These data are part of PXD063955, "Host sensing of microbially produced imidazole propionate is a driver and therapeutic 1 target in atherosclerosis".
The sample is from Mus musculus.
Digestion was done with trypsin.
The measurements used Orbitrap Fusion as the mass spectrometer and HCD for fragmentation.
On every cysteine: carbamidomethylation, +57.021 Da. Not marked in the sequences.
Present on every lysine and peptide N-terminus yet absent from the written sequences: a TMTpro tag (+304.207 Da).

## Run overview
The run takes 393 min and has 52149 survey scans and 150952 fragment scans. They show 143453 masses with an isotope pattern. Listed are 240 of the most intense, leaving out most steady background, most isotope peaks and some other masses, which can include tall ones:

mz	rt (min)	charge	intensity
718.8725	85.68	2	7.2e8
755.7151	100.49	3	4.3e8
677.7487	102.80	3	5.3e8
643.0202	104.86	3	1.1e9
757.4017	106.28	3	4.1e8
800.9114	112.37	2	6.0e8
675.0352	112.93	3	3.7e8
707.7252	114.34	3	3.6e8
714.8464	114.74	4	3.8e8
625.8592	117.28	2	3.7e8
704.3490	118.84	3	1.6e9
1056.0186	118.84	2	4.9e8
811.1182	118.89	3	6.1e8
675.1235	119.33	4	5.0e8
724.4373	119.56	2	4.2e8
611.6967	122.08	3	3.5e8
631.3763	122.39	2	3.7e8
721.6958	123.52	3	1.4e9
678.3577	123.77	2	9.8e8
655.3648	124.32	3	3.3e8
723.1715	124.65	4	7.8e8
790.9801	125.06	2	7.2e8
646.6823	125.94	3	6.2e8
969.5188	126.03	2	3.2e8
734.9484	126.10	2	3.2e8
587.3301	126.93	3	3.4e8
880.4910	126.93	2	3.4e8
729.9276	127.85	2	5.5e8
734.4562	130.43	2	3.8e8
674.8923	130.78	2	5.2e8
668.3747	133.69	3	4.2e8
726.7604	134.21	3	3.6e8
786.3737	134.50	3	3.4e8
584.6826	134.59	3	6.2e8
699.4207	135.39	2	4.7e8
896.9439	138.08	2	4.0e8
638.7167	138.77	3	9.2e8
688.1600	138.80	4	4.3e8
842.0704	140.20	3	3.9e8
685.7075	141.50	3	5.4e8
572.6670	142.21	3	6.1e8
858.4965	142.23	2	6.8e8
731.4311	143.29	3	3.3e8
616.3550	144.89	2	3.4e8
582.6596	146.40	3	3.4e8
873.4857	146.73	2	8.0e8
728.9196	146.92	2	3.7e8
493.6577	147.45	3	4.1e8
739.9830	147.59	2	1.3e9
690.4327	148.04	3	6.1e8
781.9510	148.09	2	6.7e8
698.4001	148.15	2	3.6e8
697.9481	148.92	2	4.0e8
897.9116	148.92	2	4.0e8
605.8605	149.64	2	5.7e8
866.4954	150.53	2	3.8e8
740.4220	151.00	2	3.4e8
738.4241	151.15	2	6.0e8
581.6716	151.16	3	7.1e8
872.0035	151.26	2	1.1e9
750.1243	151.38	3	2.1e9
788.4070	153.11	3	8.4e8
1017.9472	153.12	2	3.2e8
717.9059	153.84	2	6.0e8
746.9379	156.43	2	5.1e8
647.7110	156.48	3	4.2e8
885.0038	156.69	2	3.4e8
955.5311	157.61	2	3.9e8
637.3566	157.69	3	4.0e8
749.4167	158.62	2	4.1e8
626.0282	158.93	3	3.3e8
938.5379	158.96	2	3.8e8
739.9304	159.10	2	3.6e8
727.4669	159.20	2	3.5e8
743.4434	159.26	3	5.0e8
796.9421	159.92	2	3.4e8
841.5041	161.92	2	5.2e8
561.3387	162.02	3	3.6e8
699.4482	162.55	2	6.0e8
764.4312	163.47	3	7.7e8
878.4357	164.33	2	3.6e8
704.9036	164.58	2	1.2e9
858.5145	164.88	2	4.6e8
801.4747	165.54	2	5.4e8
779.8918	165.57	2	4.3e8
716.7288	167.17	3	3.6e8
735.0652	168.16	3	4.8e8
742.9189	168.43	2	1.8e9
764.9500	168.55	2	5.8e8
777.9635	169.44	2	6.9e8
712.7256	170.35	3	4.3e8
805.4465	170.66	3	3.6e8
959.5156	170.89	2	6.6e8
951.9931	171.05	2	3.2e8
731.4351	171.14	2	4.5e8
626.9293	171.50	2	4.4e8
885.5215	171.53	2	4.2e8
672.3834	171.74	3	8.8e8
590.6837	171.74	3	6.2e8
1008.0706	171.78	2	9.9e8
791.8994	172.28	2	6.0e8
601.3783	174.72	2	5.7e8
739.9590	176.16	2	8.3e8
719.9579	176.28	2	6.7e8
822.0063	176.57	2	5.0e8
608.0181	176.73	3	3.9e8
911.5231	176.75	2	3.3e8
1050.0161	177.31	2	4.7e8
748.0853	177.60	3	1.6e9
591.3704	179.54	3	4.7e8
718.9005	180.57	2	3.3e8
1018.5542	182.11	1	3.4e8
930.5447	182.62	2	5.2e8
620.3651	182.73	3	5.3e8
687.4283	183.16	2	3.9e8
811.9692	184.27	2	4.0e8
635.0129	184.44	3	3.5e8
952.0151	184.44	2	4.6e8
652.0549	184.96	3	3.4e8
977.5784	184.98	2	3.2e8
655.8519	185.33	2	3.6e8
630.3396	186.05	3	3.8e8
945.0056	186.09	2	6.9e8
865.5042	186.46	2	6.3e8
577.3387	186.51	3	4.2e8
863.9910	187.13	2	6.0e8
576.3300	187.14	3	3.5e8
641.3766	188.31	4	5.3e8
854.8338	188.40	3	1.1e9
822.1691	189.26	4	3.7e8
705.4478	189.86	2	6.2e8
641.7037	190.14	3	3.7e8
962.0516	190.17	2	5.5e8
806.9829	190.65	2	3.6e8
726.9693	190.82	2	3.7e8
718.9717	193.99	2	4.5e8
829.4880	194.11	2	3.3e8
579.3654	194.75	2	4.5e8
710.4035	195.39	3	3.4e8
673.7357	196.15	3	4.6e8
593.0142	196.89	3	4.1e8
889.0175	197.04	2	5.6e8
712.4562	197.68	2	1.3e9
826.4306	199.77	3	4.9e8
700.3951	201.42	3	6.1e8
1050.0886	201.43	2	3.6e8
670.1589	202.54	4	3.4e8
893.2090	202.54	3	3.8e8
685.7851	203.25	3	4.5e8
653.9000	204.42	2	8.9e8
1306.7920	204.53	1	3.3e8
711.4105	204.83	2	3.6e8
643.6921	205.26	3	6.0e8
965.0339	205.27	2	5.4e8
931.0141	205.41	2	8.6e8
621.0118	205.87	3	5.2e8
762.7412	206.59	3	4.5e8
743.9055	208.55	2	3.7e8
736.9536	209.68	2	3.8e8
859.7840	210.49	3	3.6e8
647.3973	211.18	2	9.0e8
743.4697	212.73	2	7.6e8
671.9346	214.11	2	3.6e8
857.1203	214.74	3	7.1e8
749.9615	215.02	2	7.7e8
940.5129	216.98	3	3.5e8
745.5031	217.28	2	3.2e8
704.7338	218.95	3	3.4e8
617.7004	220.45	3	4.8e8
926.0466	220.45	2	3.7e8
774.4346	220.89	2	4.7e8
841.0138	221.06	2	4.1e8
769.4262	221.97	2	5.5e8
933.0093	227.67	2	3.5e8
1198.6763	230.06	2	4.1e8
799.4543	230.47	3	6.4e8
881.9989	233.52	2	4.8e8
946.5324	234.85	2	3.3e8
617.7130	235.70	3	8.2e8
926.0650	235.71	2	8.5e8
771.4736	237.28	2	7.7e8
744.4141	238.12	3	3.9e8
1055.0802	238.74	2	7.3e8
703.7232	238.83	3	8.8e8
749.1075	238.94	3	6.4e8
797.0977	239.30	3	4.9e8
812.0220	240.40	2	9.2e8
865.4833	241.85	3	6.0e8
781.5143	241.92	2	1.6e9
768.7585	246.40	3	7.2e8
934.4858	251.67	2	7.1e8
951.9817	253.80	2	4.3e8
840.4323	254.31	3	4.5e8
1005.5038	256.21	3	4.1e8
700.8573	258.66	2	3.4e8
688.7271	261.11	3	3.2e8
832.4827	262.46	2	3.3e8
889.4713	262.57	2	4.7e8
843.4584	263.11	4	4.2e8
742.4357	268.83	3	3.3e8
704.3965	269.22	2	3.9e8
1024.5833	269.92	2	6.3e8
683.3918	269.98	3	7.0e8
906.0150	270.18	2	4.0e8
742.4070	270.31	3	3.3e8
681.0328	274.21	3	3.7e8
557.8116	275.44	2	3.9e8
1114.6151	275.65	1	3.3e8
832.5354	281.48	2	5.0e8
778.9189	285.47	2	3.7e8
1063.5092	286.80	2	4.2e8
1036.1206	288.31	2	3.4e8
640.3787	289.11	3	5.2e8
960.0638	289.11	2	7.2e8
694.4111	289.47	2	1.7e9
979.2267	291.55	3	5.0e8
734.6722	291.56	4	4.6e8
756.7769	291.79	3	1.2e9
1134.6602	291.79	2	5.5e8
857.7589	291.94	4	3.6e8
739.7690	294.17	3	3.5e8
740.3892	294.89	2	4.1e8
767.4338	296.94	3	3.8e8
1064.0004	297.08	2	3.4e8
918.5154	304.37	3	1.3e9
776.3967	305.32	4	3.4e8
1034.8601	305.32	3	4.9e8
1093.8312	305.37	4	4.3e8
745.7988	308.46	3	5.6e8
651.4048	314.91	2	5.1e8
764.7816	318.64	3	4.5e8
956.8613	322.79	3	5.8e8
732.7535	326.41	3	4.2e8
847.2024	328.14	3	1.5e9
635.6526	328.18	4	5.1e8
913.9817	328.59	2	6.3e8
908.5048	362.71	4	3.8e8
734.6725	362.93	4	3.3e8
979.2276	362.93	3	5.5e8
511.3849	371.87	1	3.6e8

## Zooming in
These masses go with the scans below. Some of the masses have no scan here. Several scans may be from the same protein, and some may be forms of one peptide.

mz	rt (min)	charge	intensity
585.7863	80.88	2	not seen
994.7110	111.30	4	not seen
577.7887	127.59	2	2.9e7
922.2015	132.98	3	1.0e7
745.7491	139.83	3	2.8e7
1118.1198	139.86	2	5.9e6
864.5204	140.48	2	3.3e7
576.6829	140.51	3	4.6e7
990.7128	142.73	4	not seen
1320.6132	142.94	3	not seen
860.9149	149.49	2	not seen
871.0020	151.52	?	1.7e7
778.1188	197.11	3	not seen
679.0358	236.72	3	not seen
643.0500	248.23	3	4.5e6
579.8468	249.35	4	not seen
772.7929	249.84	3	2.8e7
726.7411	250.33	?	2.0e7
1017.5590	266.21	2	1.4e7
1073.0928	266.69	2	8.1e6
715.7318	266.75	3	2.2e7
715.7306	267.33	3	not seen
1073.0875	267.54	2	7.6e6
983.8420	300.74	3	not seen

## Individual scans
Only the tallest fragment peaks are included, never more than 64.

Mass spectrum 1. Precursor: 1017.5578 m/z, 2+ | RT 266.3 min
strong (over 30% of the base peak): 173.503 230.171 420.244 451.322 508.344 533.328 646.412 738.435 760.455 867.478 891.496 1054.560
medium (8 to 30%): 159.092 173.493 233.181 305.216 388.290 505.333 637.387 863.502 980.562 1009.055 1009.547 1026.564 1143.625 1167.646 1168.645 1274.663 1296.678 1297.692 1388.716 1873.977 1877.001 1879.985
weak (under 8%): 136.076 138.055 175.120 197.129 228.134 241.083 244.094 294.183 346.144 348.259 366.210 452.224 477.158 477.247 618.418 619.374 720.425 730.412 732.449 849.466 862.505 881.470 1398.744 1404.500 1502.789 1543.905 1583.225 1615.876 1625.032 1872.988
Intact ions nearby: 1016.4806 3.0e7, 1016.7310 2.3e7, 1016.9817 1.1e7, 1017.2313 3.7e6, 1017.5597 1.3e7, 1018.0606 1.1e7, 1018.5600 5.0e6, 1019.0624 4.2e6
Proposed sequence: DLLNMYIETEGK - very high
From: Heat shock protein 105 kDa (Hsph1, Q61699)
Ion assignments: 136.076: imm(Y), 228.134: internal-LN, 305.216: tag ion, 420.244: b1, 451.322: y1, 505.333: a2, 508.344: y2, 533.328: b2, 618.418: a3, 619.374: y3-18, 637.387: y3, 646.412: b3, 720.425: y4-18, 738.435: y4, 760.455: b4, 849.466: y5-18, 863.502: a5, 867.478: y5, 891.496: b5, 980.562: y6, 1009.055: prec-17^2, 1009.547: prec-17^2 13C, 1026.564: a6, 1054.560: b6, 1143.625: y7, 1167.646: b7, 1168.645: b7 13C, 1274.663: y8, 1296.678: b8, 1297.692: b8 13C, 1388.716: y9

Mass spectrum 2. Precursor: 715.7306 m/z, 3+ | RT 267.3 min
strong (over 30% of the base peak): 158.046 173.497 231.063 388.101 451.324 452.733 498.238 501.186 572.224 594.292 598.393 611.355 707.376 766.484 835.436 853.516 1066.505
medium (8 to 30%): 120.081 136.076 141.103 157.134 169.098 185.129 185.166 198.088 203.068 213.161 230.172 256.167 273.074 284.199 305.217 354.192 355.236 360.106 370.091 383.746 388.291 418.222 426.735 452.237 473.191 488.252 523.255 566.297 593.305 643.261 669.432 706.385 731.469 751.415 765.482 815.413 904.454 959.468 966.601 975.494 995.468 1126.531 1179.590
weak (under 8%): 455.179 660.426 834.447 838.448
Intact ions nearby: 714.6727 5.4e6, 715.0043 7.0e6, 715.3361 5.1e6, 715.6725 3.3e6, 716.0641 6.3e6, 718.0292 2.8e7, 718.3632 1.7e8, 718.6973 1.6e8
Proposed sequence: not identified

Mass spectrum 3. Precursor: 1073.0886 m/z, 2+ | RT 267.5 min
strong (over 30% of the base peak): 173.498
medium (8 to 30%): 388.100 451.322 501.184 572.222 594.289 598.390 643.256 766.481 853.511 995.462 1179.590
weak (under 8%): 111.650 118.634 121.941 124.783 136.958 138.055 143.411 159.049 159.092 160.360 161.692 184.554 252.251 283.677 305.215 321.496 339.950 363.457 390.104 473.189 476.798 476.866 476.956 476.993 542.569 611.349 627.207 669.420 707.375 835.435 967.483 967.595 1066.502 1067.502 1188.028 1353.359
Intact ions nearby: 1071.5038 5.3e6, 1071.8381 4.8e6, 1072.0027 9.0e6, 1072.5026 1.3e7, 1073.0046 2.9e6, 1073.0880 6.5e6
Proposed sequence: unassigned

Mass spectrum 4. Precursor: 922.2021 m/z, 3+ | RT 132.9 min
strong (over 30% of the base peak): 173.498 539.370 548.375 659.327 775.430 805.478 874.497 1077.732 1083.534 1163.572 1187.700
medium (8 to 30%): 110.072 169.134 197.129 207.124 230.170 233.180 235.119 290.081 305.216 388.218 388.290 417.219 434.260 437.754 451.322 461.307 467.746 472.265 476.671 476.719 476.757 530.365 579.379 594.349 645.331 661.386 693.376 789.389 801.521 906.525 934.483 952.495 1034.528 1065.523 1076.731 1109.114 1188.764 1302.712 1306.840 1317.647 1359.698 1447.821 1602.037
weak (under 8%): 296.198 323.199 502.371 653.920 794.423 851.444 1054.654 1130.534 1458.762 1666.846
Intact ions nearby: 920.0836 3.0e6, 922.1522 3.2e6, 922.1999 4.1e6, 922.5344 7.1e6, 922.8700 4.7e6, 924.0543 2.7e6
Proposed sequence: ELNNVCEPVVTQPKPK - very high
From: Heat shock protein 105 kDa (Hsph1, Q61699)
Ion assignments: 296.198: internal-PVV, 305.216: tag ion, 434.260: b1, 451.322: y1, 530.365: y2-18, 539.370: y4^2, 548.375: y2, 653.920: y6^2, 661.386: b3, 775.430: b4, 801.521: y9^2, 874.497: b5, 1034.528: b6, 1077.732: y4, 1109.114: b14^2, 1163.572: b7, 1188.764: y5-17, 1306.840: y6, 1359.698: b9, 1458.762: b10, 1602.037: y9
Probable second peptide in the scan: ESTATGTMPHPYPALTPEQK (3+, m/z 922.15): 579.379: y2, 693.376: b4, 794.423: b5, 805.478: y4, 851.444: b6, 906.525: y5, 952.495: b7, 1083.534: b8, 1187.700: y8, 1317.647: b10, 1447.821: y10

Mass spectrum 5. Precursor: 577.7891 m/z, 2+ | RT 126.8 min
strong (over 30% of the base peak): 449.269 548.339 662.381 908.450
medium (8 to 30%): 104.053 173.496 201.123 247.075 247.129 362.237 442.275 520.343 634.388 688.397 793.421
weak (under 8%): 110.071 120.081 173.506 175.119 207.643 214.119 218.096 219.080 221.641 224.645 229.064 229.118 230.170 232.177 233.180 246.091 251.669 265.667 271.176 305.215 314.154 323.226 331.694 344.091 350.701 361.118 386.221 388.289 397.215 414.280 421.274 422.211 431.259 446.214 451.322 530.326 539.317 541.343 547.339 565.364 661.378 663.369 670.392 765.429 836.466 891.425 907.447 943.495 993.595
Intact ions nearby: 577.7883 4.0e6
Proposed sequence: GSVNMDLD - very high
From: Heat shock protein 105 kDa (Hsph1, Q61699)
Ion assignments: 104.053: imm(M), 214.119: internal-VN, 218.096: internal-NM-28, 219.080: internal-MD-28, 229.118: y2-18, 246.091: internal-NM, 247.075: internal-MD, 247.129: y2, 305.215: tag ion, 361.118: internal-NMD, 362.237: b1, 421.274: a2, 431.259: b2-18, 449.269: b2, 520.343: a3, 530.326: b3-18, 548.339: b3, 634.388: a4, 662.381: b4, 765.429: a5, 793.421: b5, 891.425: b6-17, 908.450: b6

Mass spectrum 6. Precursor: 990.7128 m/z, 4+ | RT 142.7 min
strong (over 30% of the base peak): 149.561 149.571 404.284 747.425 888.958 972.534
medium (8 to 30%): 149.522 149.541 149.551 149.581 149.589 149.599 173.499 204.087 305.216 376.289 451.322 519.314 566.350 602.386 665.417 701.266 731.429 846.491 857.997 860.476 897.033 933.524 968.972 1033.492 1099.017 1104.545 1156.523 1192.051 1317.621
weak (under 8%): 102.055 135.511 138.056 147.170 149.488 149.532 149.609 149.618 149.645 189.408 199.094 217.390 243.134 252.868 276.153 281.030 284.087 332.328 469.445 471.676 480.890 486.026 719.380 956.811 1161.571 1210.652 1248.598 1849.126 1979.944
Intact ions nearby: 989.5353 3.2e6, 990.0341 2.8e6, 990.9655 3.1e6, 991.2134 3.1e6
Proposed sequence: VPTEEEDGSSLEADMECPNQRPTESSDVDK - very high
From: Heat shock protein 105 kDa (Hsph1, Q61699)
Ion assignments: 102.055: imm(E), 243.134: internal-LE, 305.216: tag ion, 376.289: a1, 404.284: b1, 451.322: y1, 566.350: y2, 602.386: b3, 665.417: y3, 701.266: internal-PTEEED, 719.380: y10^2, 731.429: b4, 860.476: b5, 888.958: y13^2, 968.972: y14^2, 1033.492: y15^2, 1099.017: y16^2, 1104.545: b7, 1156.523: y17^2, 1161.571: b8, 1192.051: y18^2, 1248.598: b9, 1317.621: b10-18

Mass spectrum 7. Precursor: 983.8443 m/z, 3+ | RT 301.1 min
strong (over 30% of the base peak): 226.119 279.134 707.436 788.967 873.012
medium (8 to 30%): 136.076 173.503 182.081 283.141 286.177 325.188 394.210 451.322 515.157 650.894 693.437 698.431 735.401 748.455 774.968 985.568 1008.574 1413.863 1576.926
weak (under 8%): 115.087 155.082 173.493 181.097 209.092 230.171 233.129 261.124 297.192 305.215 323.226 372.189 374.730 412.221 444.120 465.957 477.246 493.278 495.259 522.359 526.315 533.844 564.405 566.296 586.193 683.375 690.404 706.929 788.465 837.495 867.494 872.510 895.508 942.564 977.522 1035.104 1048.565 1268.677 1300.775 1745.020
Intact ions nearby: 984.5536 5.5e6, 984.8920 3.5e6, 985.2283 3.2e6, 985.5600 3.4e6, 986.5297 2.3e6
Proposed sequence: GPFELEAFYSDPQGVPYPEAK - high
From: Heat shock protein 105 kDa (Hsph1, Q61699)
Ion assignments: 136.076: imm(Y), 305.215: tag ion, 374.730: y4^2, 451.322: y1, 522.359: y2, 735.401: b4, 748.455: y4, 977.522: b6, 1008.574: y6, 1048.565: b7

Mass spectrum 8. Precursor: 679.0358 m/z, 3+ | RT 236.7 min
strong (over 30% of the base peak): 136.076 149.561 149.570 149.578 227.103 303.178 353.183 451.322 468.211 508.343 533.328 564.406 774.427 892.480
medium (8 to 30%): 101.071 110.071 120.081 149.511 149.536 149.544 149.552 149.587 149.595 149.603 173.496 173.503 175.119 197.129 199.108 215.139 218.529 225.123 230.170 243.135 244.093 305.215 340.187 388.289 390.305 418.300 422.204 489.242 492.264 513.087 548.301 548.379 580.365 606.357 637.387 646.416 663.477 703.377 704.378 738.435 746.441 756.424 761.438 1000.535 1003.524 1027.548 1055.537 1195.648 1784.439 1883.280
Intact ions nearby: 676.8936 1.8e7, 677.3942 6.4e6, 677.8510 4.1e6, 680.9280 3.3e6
Compared with scan 1, this peptide measures about 0.98 Da heavier. The peaks in common include scan 1's b2, b3, y1, y2, y3 and y4. Shifted by that mass: that scan's b4 to 761.438, b5 to 892.480, b6 to 1055.537.
Proposed sequence: DLLN[+0.9840]MYIETEGK - very high
From: Heat shock protein 105 kDa (Hsph1, Q61699)
Ion assignments: 136.076: imm(Y), 305.215: tag ion, 451.322: y1, 508.343: y2, 533.328: b2, 637.387: y3, 646.416: b3, 738.435: y4, 761.438: b4, 892.480: b5, 1027.548: a6, 1055.537: b6

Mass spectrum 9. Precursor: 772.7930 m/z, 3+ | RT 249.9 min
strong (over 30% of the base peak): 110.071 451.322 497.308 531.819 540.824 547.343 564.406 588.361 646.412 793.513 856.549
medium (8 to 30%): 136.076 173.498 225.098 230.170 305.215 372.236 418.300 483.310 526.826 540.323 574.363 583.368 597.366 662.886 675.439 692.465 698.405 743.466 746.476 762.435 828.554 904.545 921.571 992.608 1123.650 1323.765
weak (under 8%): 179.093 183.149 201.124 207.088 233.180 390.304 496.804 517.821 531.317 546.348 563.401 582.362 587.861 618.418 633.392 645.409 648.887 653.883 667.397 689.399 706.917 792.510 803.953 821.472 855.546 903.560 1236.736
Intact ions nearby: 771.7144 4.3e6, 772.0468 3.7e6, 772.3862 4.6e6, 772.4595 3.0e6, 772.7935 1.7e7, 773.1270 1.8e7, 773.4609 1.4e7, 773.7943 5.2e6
Proposed sequence: IEVPLHSLMAQTQLK - very high
From: Heat shock protein 105 kDa (Hsph1, Q61699)
Ion assignments: 110.071: imm(H), 201.124: internal-SL, 207.088: internal-HS-18, 225.098: internal-HS, 305.215: tag ion, 390.304: a1, 418.300: b1, 451.322: y1, 496.804: y6^2, 497.308: b6^2, 531.819: b7-18^2, 540.824: b7^2, 547.343: b2, 564.406: y2, 588.361: b8-18^2, 597.366: b8^2, 618.418: a3, 646.412: b3, 653.883: b9-18^2, 662.886: b9^2, 675.439: y3-17, 689.399: b10-18^2, 692.465: y3, 698.405: b10^2, 743.466: b4, 762.435: b11^2, 793.513: y4, 803.953: b12-18^2, 828.554: a5, 856.549: b5, 903.560: y5-18, 904.545: y5-17, 921.571: y5, 992.608: y6, 1123.650: y7, 1236.736: y8, 1323.765: y9

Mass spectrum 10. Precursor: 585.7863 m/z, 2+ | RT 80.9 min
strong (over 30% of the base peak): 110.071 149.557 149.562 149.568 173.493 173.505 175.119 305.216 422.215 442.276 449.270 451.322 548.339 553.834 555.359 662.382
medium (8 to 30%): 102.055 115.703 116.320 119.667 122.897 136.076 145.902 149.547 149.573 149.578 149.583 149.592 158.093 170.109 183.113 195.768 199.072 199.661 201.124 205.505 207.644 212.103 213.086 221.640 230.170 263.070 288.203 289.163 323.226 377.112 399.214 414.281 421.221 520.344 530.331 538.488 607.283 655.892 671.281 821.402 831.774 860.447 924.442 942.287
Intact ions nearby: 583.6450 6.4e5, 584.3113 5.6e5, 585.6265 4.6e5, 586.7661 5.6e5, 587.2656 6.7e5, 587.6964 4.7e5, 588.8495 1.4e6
Relative to scan 5, this peptide measures about 15.99 Da heavier. The peaks in common include scan 5's b2, b3 and b4. Shifted by that mass: that scan's b6 to 924.442.
Proposed sequence: GSVNM[+15.9949]DLD - high
From: Heat shock protein 105 kDa (Hsph1, Q61699)
Ion assignments: 305.216: tag ion, 449.270: b2, 520.344: a3, 530.331: b3-18, 548.339: b3, 662.382: b4, 860.447: b6-64, 924.442: b6

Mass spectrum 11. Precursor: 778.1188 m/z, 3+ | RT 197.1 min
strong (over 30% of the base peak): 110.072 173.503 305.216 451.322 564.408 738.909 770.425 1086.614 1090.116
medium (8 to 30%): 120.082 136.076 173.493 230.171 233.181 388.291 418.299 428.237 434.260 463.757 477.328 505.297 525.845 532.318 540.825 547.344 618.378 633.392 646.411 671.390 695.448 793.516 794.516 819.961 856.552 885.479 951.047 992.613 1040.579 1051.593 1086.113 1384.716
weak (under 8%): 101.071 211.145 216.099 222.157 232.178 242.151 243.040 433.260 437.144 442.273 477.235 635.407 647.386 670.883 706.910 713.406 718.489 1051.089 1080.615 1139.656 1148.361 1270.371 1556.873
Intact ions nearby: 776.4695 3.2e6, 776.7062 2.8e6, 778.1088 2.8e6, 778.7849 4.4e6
Compared with scan 9, the neutral mass is about 15.98 Da heavier. Shared peaks include that scan's b2, b3, b5, b7^2, y1, y2, y4 and y6. Moved by the same mass, divided by the ion's charge: scan 9's b9^2 to 670.883.
Proposed sequence: IEVPLHSLM[+15.9949]AQTQLK - high
From: Heat shock protein 105 kDa (Hsph1, Q61699)
Ion assignments: 101.071: imm(Q), 110.072: imm(H), 305.216: tag ion, 418.299: b1, 451.322: y1, 540.825: b7^2, 547.344: b2, 564.408: y2, 646.411: b3, 670.883: b9^2, 671.390: b9^2 13C, 738.909: y10^2, 793.516: y4, 856.552: b5, 992.613: y6, 1139.656: y7
Probable second peptide in the scan: EALKNEMDVMIK (3+, m/z 778.45): 505.297: b2, 618.378: b3, 695.448: y3, 794.516: y4, 1040.579: y6

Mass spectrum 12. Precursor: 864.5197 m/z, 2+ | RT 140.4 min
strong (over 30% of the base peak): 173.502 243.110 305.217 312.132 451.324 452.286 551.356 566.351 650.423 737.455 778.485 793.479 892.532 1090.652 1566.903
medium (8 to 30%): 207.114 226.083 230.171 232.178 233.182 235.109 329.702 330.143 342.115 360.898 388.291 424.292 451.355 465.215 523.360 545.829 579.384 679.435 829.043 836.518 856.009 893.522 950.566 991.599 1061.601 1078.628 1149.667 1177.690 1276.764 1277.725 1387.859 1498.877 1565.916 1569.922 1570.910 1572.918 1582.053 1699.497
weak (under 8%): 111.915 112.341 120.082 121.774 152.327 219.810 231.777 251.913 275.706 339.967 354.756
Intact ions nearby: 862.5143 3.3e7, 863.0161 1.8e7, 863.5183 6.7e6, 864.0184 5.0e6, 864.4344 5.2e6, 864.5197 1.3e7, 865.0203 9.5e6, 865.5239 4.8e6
Proposed sequence: FVVQNVSAQK - very high
From: Heat shock protein 105 kDa (Hsph1, Q61699)
Ion assignments: 120.082: imm(F), 243.110: internal-QN, 305.217: tag ion, 424.292: a1, 451.324: y1, 452.286: b1, 523.360: a2, 551.356: b2, 579.384: y2, 650.423: b3, 737.455: y4, 778.485: b4, 836.518: y5, 856.009: prec-17^2, 892.532: b5, 950.566: y6, 991.599: b6, 1061.601: b7-17, 1078.628: b7, 1149.667: b8, 1177.690: y8, 1276.764: y9, 1277.725: b9

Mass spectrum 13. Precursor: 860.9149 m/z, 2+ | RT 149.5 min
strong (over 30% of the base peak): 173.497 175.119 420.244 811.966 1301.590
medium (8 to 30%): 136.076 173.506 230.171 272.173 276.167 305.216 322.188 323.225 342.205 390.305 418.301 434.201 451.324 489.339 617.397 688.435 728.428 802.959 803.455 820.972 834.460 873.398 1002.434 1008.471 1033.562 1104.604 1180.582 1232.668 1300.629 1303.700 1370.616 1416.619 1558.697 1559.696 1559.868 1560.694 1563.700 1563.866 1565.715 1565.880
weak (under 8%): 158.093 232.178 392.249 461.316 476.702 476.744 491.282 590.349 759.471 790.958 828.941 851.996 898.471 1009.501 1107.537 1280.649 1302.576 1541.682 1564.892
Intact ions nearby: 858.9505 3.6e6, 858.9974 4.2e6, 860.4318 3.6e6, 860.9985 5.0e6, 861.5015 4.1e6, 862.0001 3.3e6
Proposed sequence: N[+0.9840]AVEECVYEFR - very high
From: Heat shock protein 105 kDa (Hsph1, Q61699)
Ion assignments: 136.076: imm(Y), 158.093: y1-17, 175.119: y1, 305.216: tag ion, 322.188: y2, 392.249: a1, 420.244: b1, 434.201: y3-17, 491.282: b2, 590.349: b3, 873.398: y6, 1002.434: y7, 1008.471: b6, 1107.537: b7, 1301.590: y10

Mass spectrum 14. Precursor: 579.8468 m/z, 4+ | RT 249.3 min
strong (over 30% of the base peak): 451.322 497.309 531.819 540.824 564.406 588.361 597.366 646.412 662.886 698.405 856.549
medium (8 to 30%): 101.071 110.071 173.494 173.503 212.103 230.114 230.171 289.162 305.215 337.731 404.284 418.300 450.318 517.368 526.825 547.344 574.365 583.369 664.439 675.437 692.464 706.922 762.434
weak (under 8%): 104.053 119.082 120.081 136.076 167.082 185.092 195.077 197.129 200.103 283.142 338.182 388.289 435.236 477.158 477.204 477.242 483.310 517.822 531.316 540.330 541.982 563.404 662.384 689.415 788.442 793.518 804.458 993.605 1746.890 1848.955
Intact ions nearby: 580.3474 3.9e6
Same neutral mass as scan 9, at another charge. Recurring here: scan 9's b8^2, b9^2, b10^2, b11^2, y1, y2, y3 and y4.
Proposed sequence: IEVPLHSLMAQTQLK - very high
From: Heat shock protein 105 kDa (Hsph1, Q61699)
Ion assignments: 101.071: imm(Q), 104.053: imm(M), 110.071: imm(H), 197.129: internal-VP, 200.103: internal-AQ, 212.103: internal-QT-18, 230.114: internal-QT, 305.215: tag ion, 338.182: internal-LHS, 418.300: b1, 435.236: internal-PLHS, 451.322: y1, 497.309: b6^2, 531.819: b7-18^2, 540.824: b7^2, 547.344: b2, 564.406: y2, 588.361: b8-18^2, 597.366: b8^2, 646.412: b3, 662.384: y9^2, 662.886: b9^2, 675.437: y3-17, 692.464: y3, 698.405: b10^2, 762.434: b11^2, 793.518: y4, 856.549: b5, 993.605: b6

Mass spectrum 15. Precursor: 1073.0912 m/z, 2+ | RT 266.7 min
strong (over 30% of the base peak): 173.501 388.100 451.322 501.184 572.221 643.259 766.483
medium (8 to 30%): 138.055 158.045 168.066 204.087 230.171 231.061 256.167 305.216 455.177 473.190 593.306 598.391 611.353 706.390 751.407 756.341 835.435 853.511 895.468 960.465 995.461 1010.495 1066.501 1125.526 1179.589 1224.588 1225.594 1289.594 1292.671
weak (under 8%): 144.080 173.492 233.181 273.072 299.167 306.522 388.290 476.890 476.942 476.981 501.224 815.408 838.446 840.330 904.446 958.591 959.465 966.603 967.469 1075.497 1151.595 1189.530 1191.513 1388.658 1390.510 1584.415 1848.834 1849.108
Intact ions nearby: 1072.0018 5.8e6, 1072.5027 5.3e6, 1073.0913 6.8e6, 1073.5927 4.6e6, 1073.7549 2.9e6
Proposed sequence: GCALQ[+0.9840]CAILSPAFK - very high
From: Heat shock protein 105 kDa (Hsph1, Q61699) (or a close relative)
Ion assignments: 305.216: tag ion, 451.322: y1, 593.306: b3, 598.391: y2, 706.390: b4, 766.483: y4, 835.435: b5, 853.511: y5, 966.603: y6, 967.469: a6, 995.461: b6, 1066.501: b7, 1151.595: a8, 1179.589: b8, 1292.671: b9

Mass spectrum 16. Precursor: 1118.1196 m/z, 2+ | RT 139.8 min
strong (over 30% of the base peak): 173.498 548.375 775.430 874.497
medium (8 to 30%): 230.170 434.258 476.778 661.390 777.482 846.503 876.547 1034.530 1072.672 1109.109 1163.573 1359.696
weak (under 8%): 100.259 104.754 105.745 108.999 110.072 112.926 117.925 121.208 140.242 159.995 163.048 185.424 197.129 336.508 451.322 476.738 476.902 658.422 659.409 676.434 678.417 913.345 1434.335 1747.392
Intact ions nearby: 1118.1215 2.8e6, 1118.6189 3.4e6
Compared with scan 4, this peptide measures about 529.36 Da lighter. The peaks in common include that scan's b3, b4, b5, b6, b7, b9, y1 and y2. Moved by the same mass: that scan's y6 to 777.482 (y4 here), y9 to 1072.672 (y7 here).
Proposed sequence: ELNNVCEPVVTQPK - very high
From: Heat shock protein 105 kDa (Hsph1, Q61699)
Ion assignments: 197.129: internal-PV, 434.258: b1, 451.322: y1, 548.375: y2, 658.422: y3-18, 659.409: y3-17, 661.390: b3, 676.434: y3, 775.430: b4, 777.482: y4, 846.503: a5, 874.497: b5, 876.547: y5, 1034.530: b6, 1072.672: y7, 1109.109: prec-18^2, 1163.573: b7, 1359.696: b9

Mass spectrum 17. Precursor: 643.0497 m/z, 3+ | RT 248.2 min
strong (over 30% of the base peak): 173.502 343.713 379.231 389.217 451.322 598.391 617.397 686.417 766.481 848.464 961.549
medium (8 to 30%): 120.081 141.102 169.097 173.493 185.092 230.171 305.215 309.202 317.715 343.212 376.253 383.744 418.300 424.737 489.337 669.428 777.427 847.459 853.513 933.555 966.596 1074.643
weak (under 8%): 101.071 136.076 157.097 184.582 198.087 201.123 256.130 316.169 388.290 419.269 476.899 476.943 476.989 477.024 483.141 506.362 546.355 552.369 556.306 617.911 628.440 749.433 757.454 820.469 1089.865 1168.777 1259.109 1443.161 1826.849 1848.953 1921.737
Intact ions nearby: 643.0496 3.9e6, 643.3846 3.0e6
Compared with scan 15, this peptide measures about 218.04 Da lighter. The peaks in common include that scan's y1, y2, y4, y5 and y6. Shifted by that mass: that scan's b5 to 617.397 (b3 here), b6 to 777.427 (b4 here), b7 to 848.464 (b5 here), b8 to 961.549 (b6 here), b9 to 1074.643 (b7 here).
Proposed sequence: ALQCAILSPAFK - very high
From: Heat shock protein 105 kDa (Hsph1, Q61699) (or a close relative)
Ion assignments: 101.071: imm(Q), 120.081: imm(F), 141.102: internal-PA-28, 157.097: internal-SP-28, 169.097: internal-PA, 185.092: internal-SP, 201.123: internal-LS, 256.130: internal-SPA, 305.215: tag ion, 316.169: internal-PAF, 376.253: b1, 383.744: y4^2, 451.322: y1, 489.337: b2, 598.391: y2, 617.397: b3, 669.428: y3, 749.433: a4, 766.481: y4, 777.427: b4, 820.469: a5, 848.464: b5, 853.513: y5, 933.555: a6, 961.549: b6, 966.596: y6, 1074.643: b7

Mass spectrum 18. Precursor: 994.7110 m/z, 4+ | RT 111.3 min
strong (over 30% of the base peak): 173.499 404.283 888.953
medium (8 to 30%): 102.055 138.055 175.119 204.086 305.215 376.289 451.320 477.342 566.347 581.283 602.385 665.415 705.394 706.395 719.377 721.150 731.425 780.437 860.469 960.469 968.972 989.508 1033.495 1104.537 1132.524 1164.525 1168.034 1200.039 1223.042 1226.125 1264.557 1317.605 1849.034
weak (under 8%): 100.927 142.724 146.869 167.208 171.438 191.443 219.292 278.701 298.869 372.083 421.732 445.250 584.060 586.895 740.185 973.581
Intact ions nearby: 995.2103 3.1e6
Compared with scan 6, the neutral mass is about 15.99 Da heavier. The peaks in common include that scan's b7, y1, y2, y3, y10^2, y13^2, y14^2 and y15^2. Shifted by that mass, divided by the ion's charge: scan 6's y17^2 to 1164.525, y18^2 to 1200.039.
Proposed sequence: VPTEEEDGSSLEADM[+15.9949]ECPNQRPTESSDVDK - very high
From: Heat shock protein 105 kDa (Hsph1, Q61699)
Ion assignments: 102.055: imm(E), 305.215: tag ion, 376.289: a1, 404.283: b1, 451.320: y1, 566.347: y2, 602.385: b3, 665.415: y3, 719.377: y10^2, 731.425: b4, 780.437: y4, 860.469: b5, 888.953: y13^2, 968.972: y14^2, 989.508: b6, 1033.495: y15^2, 1104.537: b7, 1132.524: y17-64^2, 1164.525: y17^2, 1200.039: y18^2, 1264.557: y19^2, 1317.605: b10-18

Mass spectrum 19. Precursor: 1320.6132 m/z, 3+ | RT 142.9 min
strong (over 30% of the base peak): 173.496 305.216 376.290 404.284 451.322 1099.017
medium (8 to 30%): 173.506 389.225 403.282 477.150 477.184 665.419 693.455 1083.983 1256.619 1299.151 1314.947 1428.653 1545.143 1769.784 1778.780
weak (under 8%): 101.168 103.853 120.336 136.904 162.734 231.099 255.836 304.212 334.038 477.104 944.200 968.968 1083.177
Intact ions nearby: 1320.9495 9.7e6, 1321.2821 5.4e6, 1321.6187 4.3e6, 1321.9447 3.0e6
The same neutral mass as scan 6, at another charge and at about the same time. Shared peaks include that scan's b1, y1, y3, y14^2 and y16^2.
Proposed sequence: VPTEEEDGSSLEADMECPNQRPTESSDVDK - low
From: Heat shock protein 105 kDa (Hsph1, Q61699), if the peptide is right
Ion assignments: 231.099: internal-TE, 305.216: tag ion, 376.290: a1, 404.284: b1, 451.322: y1, 665.419: y3, 968.968: y14^2, 1099.017: y16^2, 1314.947: prec-17^3, 1428.653: y23^2, 1769.784: y29-18^2, 1778.780: y29^2

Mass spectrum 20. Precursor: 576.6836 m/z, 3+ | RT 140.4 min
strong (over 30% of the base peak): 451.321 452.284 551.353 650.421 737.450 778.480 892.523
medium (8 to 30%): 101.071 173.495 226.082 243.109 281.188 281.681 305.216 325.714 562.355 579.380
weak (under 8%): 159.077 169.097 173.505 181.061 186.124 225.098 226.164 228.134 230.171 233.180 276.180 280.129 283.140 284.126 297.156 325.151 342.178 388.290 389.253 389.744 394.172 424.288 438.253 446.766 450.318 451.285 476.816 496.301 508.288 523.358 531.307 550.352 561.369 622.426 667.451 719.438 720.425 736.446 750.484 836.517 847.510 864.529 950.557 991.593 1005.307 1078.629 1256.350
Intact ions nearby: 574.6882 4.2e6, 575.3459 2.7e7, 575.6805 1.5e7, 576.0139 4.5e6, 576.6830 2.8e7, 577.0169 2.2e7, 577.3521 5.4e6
Same neutral mass as scan 12, at another charge and at about the same time. Recurring here: scan 12's b5, b6, b7, y1, y2, y4, y5 and y6.
Proposed sequence: FVVQNVSAQK - very high
From: Heat shock protein 105 kDa (Hsph1, Q61699)
Ion assignments: 101.071: imm(Q), 159.077: internal-SA, 226.164: y1^2, 228.134: internal-VQ, 243.109: internal-QN, 281.681: y2-17^2, 305.216: tag ion, 325.714: y3^2, 342.178: internal-VQN, 424.288: a1, 451.321: y1, 452.284: b1, 523.358: a2, 551.353: b2, 561.369: y2-18, 562.355: y2-17, 579.380: y2, 622.426: a3, 650.421: b3, 719.438: y4-18, 720.425: y4-17, 737.450: y4, 750.484: a4, 778.480: b4, 836.517: y5, 864.529: a5, 892.523: b5, 950.557: y6, 991.593: b6, 1078.629: b7

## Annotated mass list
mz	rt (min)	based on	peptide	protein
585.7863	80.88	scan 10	GSVNM[+15.9949]DLD	Hsph1
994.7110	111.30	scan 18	VPTEEEDGSSLEADM[+15.9949]ECPNQRPTESSDVDK	Hsph1
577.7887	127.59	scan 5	GSVNMDLD	Hsph1
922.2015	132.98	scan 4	ELNNVCEPVVTQPKPK	Hsph1
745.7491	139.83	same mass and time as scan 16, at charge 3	ELNNVCEPVVTQPK	Hsph1
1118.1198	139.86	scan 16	ELNNVCEPVVTQPK	Hsph1
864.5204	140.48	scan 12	FVVQNVSAQK	Hsph1
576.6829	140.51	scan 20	FVVQNVSAQK	Hsph1
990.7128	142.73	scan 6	VPTEEEDGSSLEADMECPNQRPTESSDVDK	Hsph1
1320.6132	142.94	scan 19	VPTEEEDGSSLEADMECPNQRPTESSDVDK (uncertain)	Hsph1, if the peptide is right
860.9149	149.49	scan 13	N[+0.9840]AVEECVYEFR	Hsph1
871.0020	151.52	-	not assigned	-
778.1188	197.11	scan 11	IEVPLHSLM[+15.9949]AQTQLK	Hsph1
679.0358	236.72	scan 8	DLLN[+0.9840]MYIETEGK	Hsph1
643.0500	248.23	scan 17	ALQCAILSPAFK	Hsph1 (or a close relative)
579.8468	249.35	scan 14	IEVPLHSLMAQTQLK	Hsph1
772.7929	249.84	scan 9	IEVPLHSLMAQTQLK	Hsph1
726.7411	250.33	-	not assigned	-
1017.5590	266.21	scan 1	DLLNMYIETEGK	Hsph1
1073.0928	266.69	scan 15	GCALQ[+0.9840]CAILSPAFK	Hsph1 (or a close relative)
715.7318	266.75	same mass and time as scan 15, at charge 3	GCALQ[+0.9840]CAILSPAFK	Hsph1 (or a close relative)
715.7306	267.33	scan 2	not assigned	-
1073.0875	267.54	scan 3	not assigned	-
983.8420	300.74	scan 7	GPFELEAFYSDPQGVPYPEAK	Hsph1

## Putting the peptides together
- Scans 1, 4, 5, 6, 7, 8, 9, 10, 11, 12, 13, 14, 15, 16, 17, 18 and 20: 11 peptides of Heat shock protein 105 kDa (Hsph1, Q61699). These scans cover residues 317-331, 375-388, 438-458, 462-471, 501-530, 610-621, 637-647, 792-807 and 851-858 of its 858 residues. 2 of the peptides could also come from a close relative. Scan 19 may belong here too.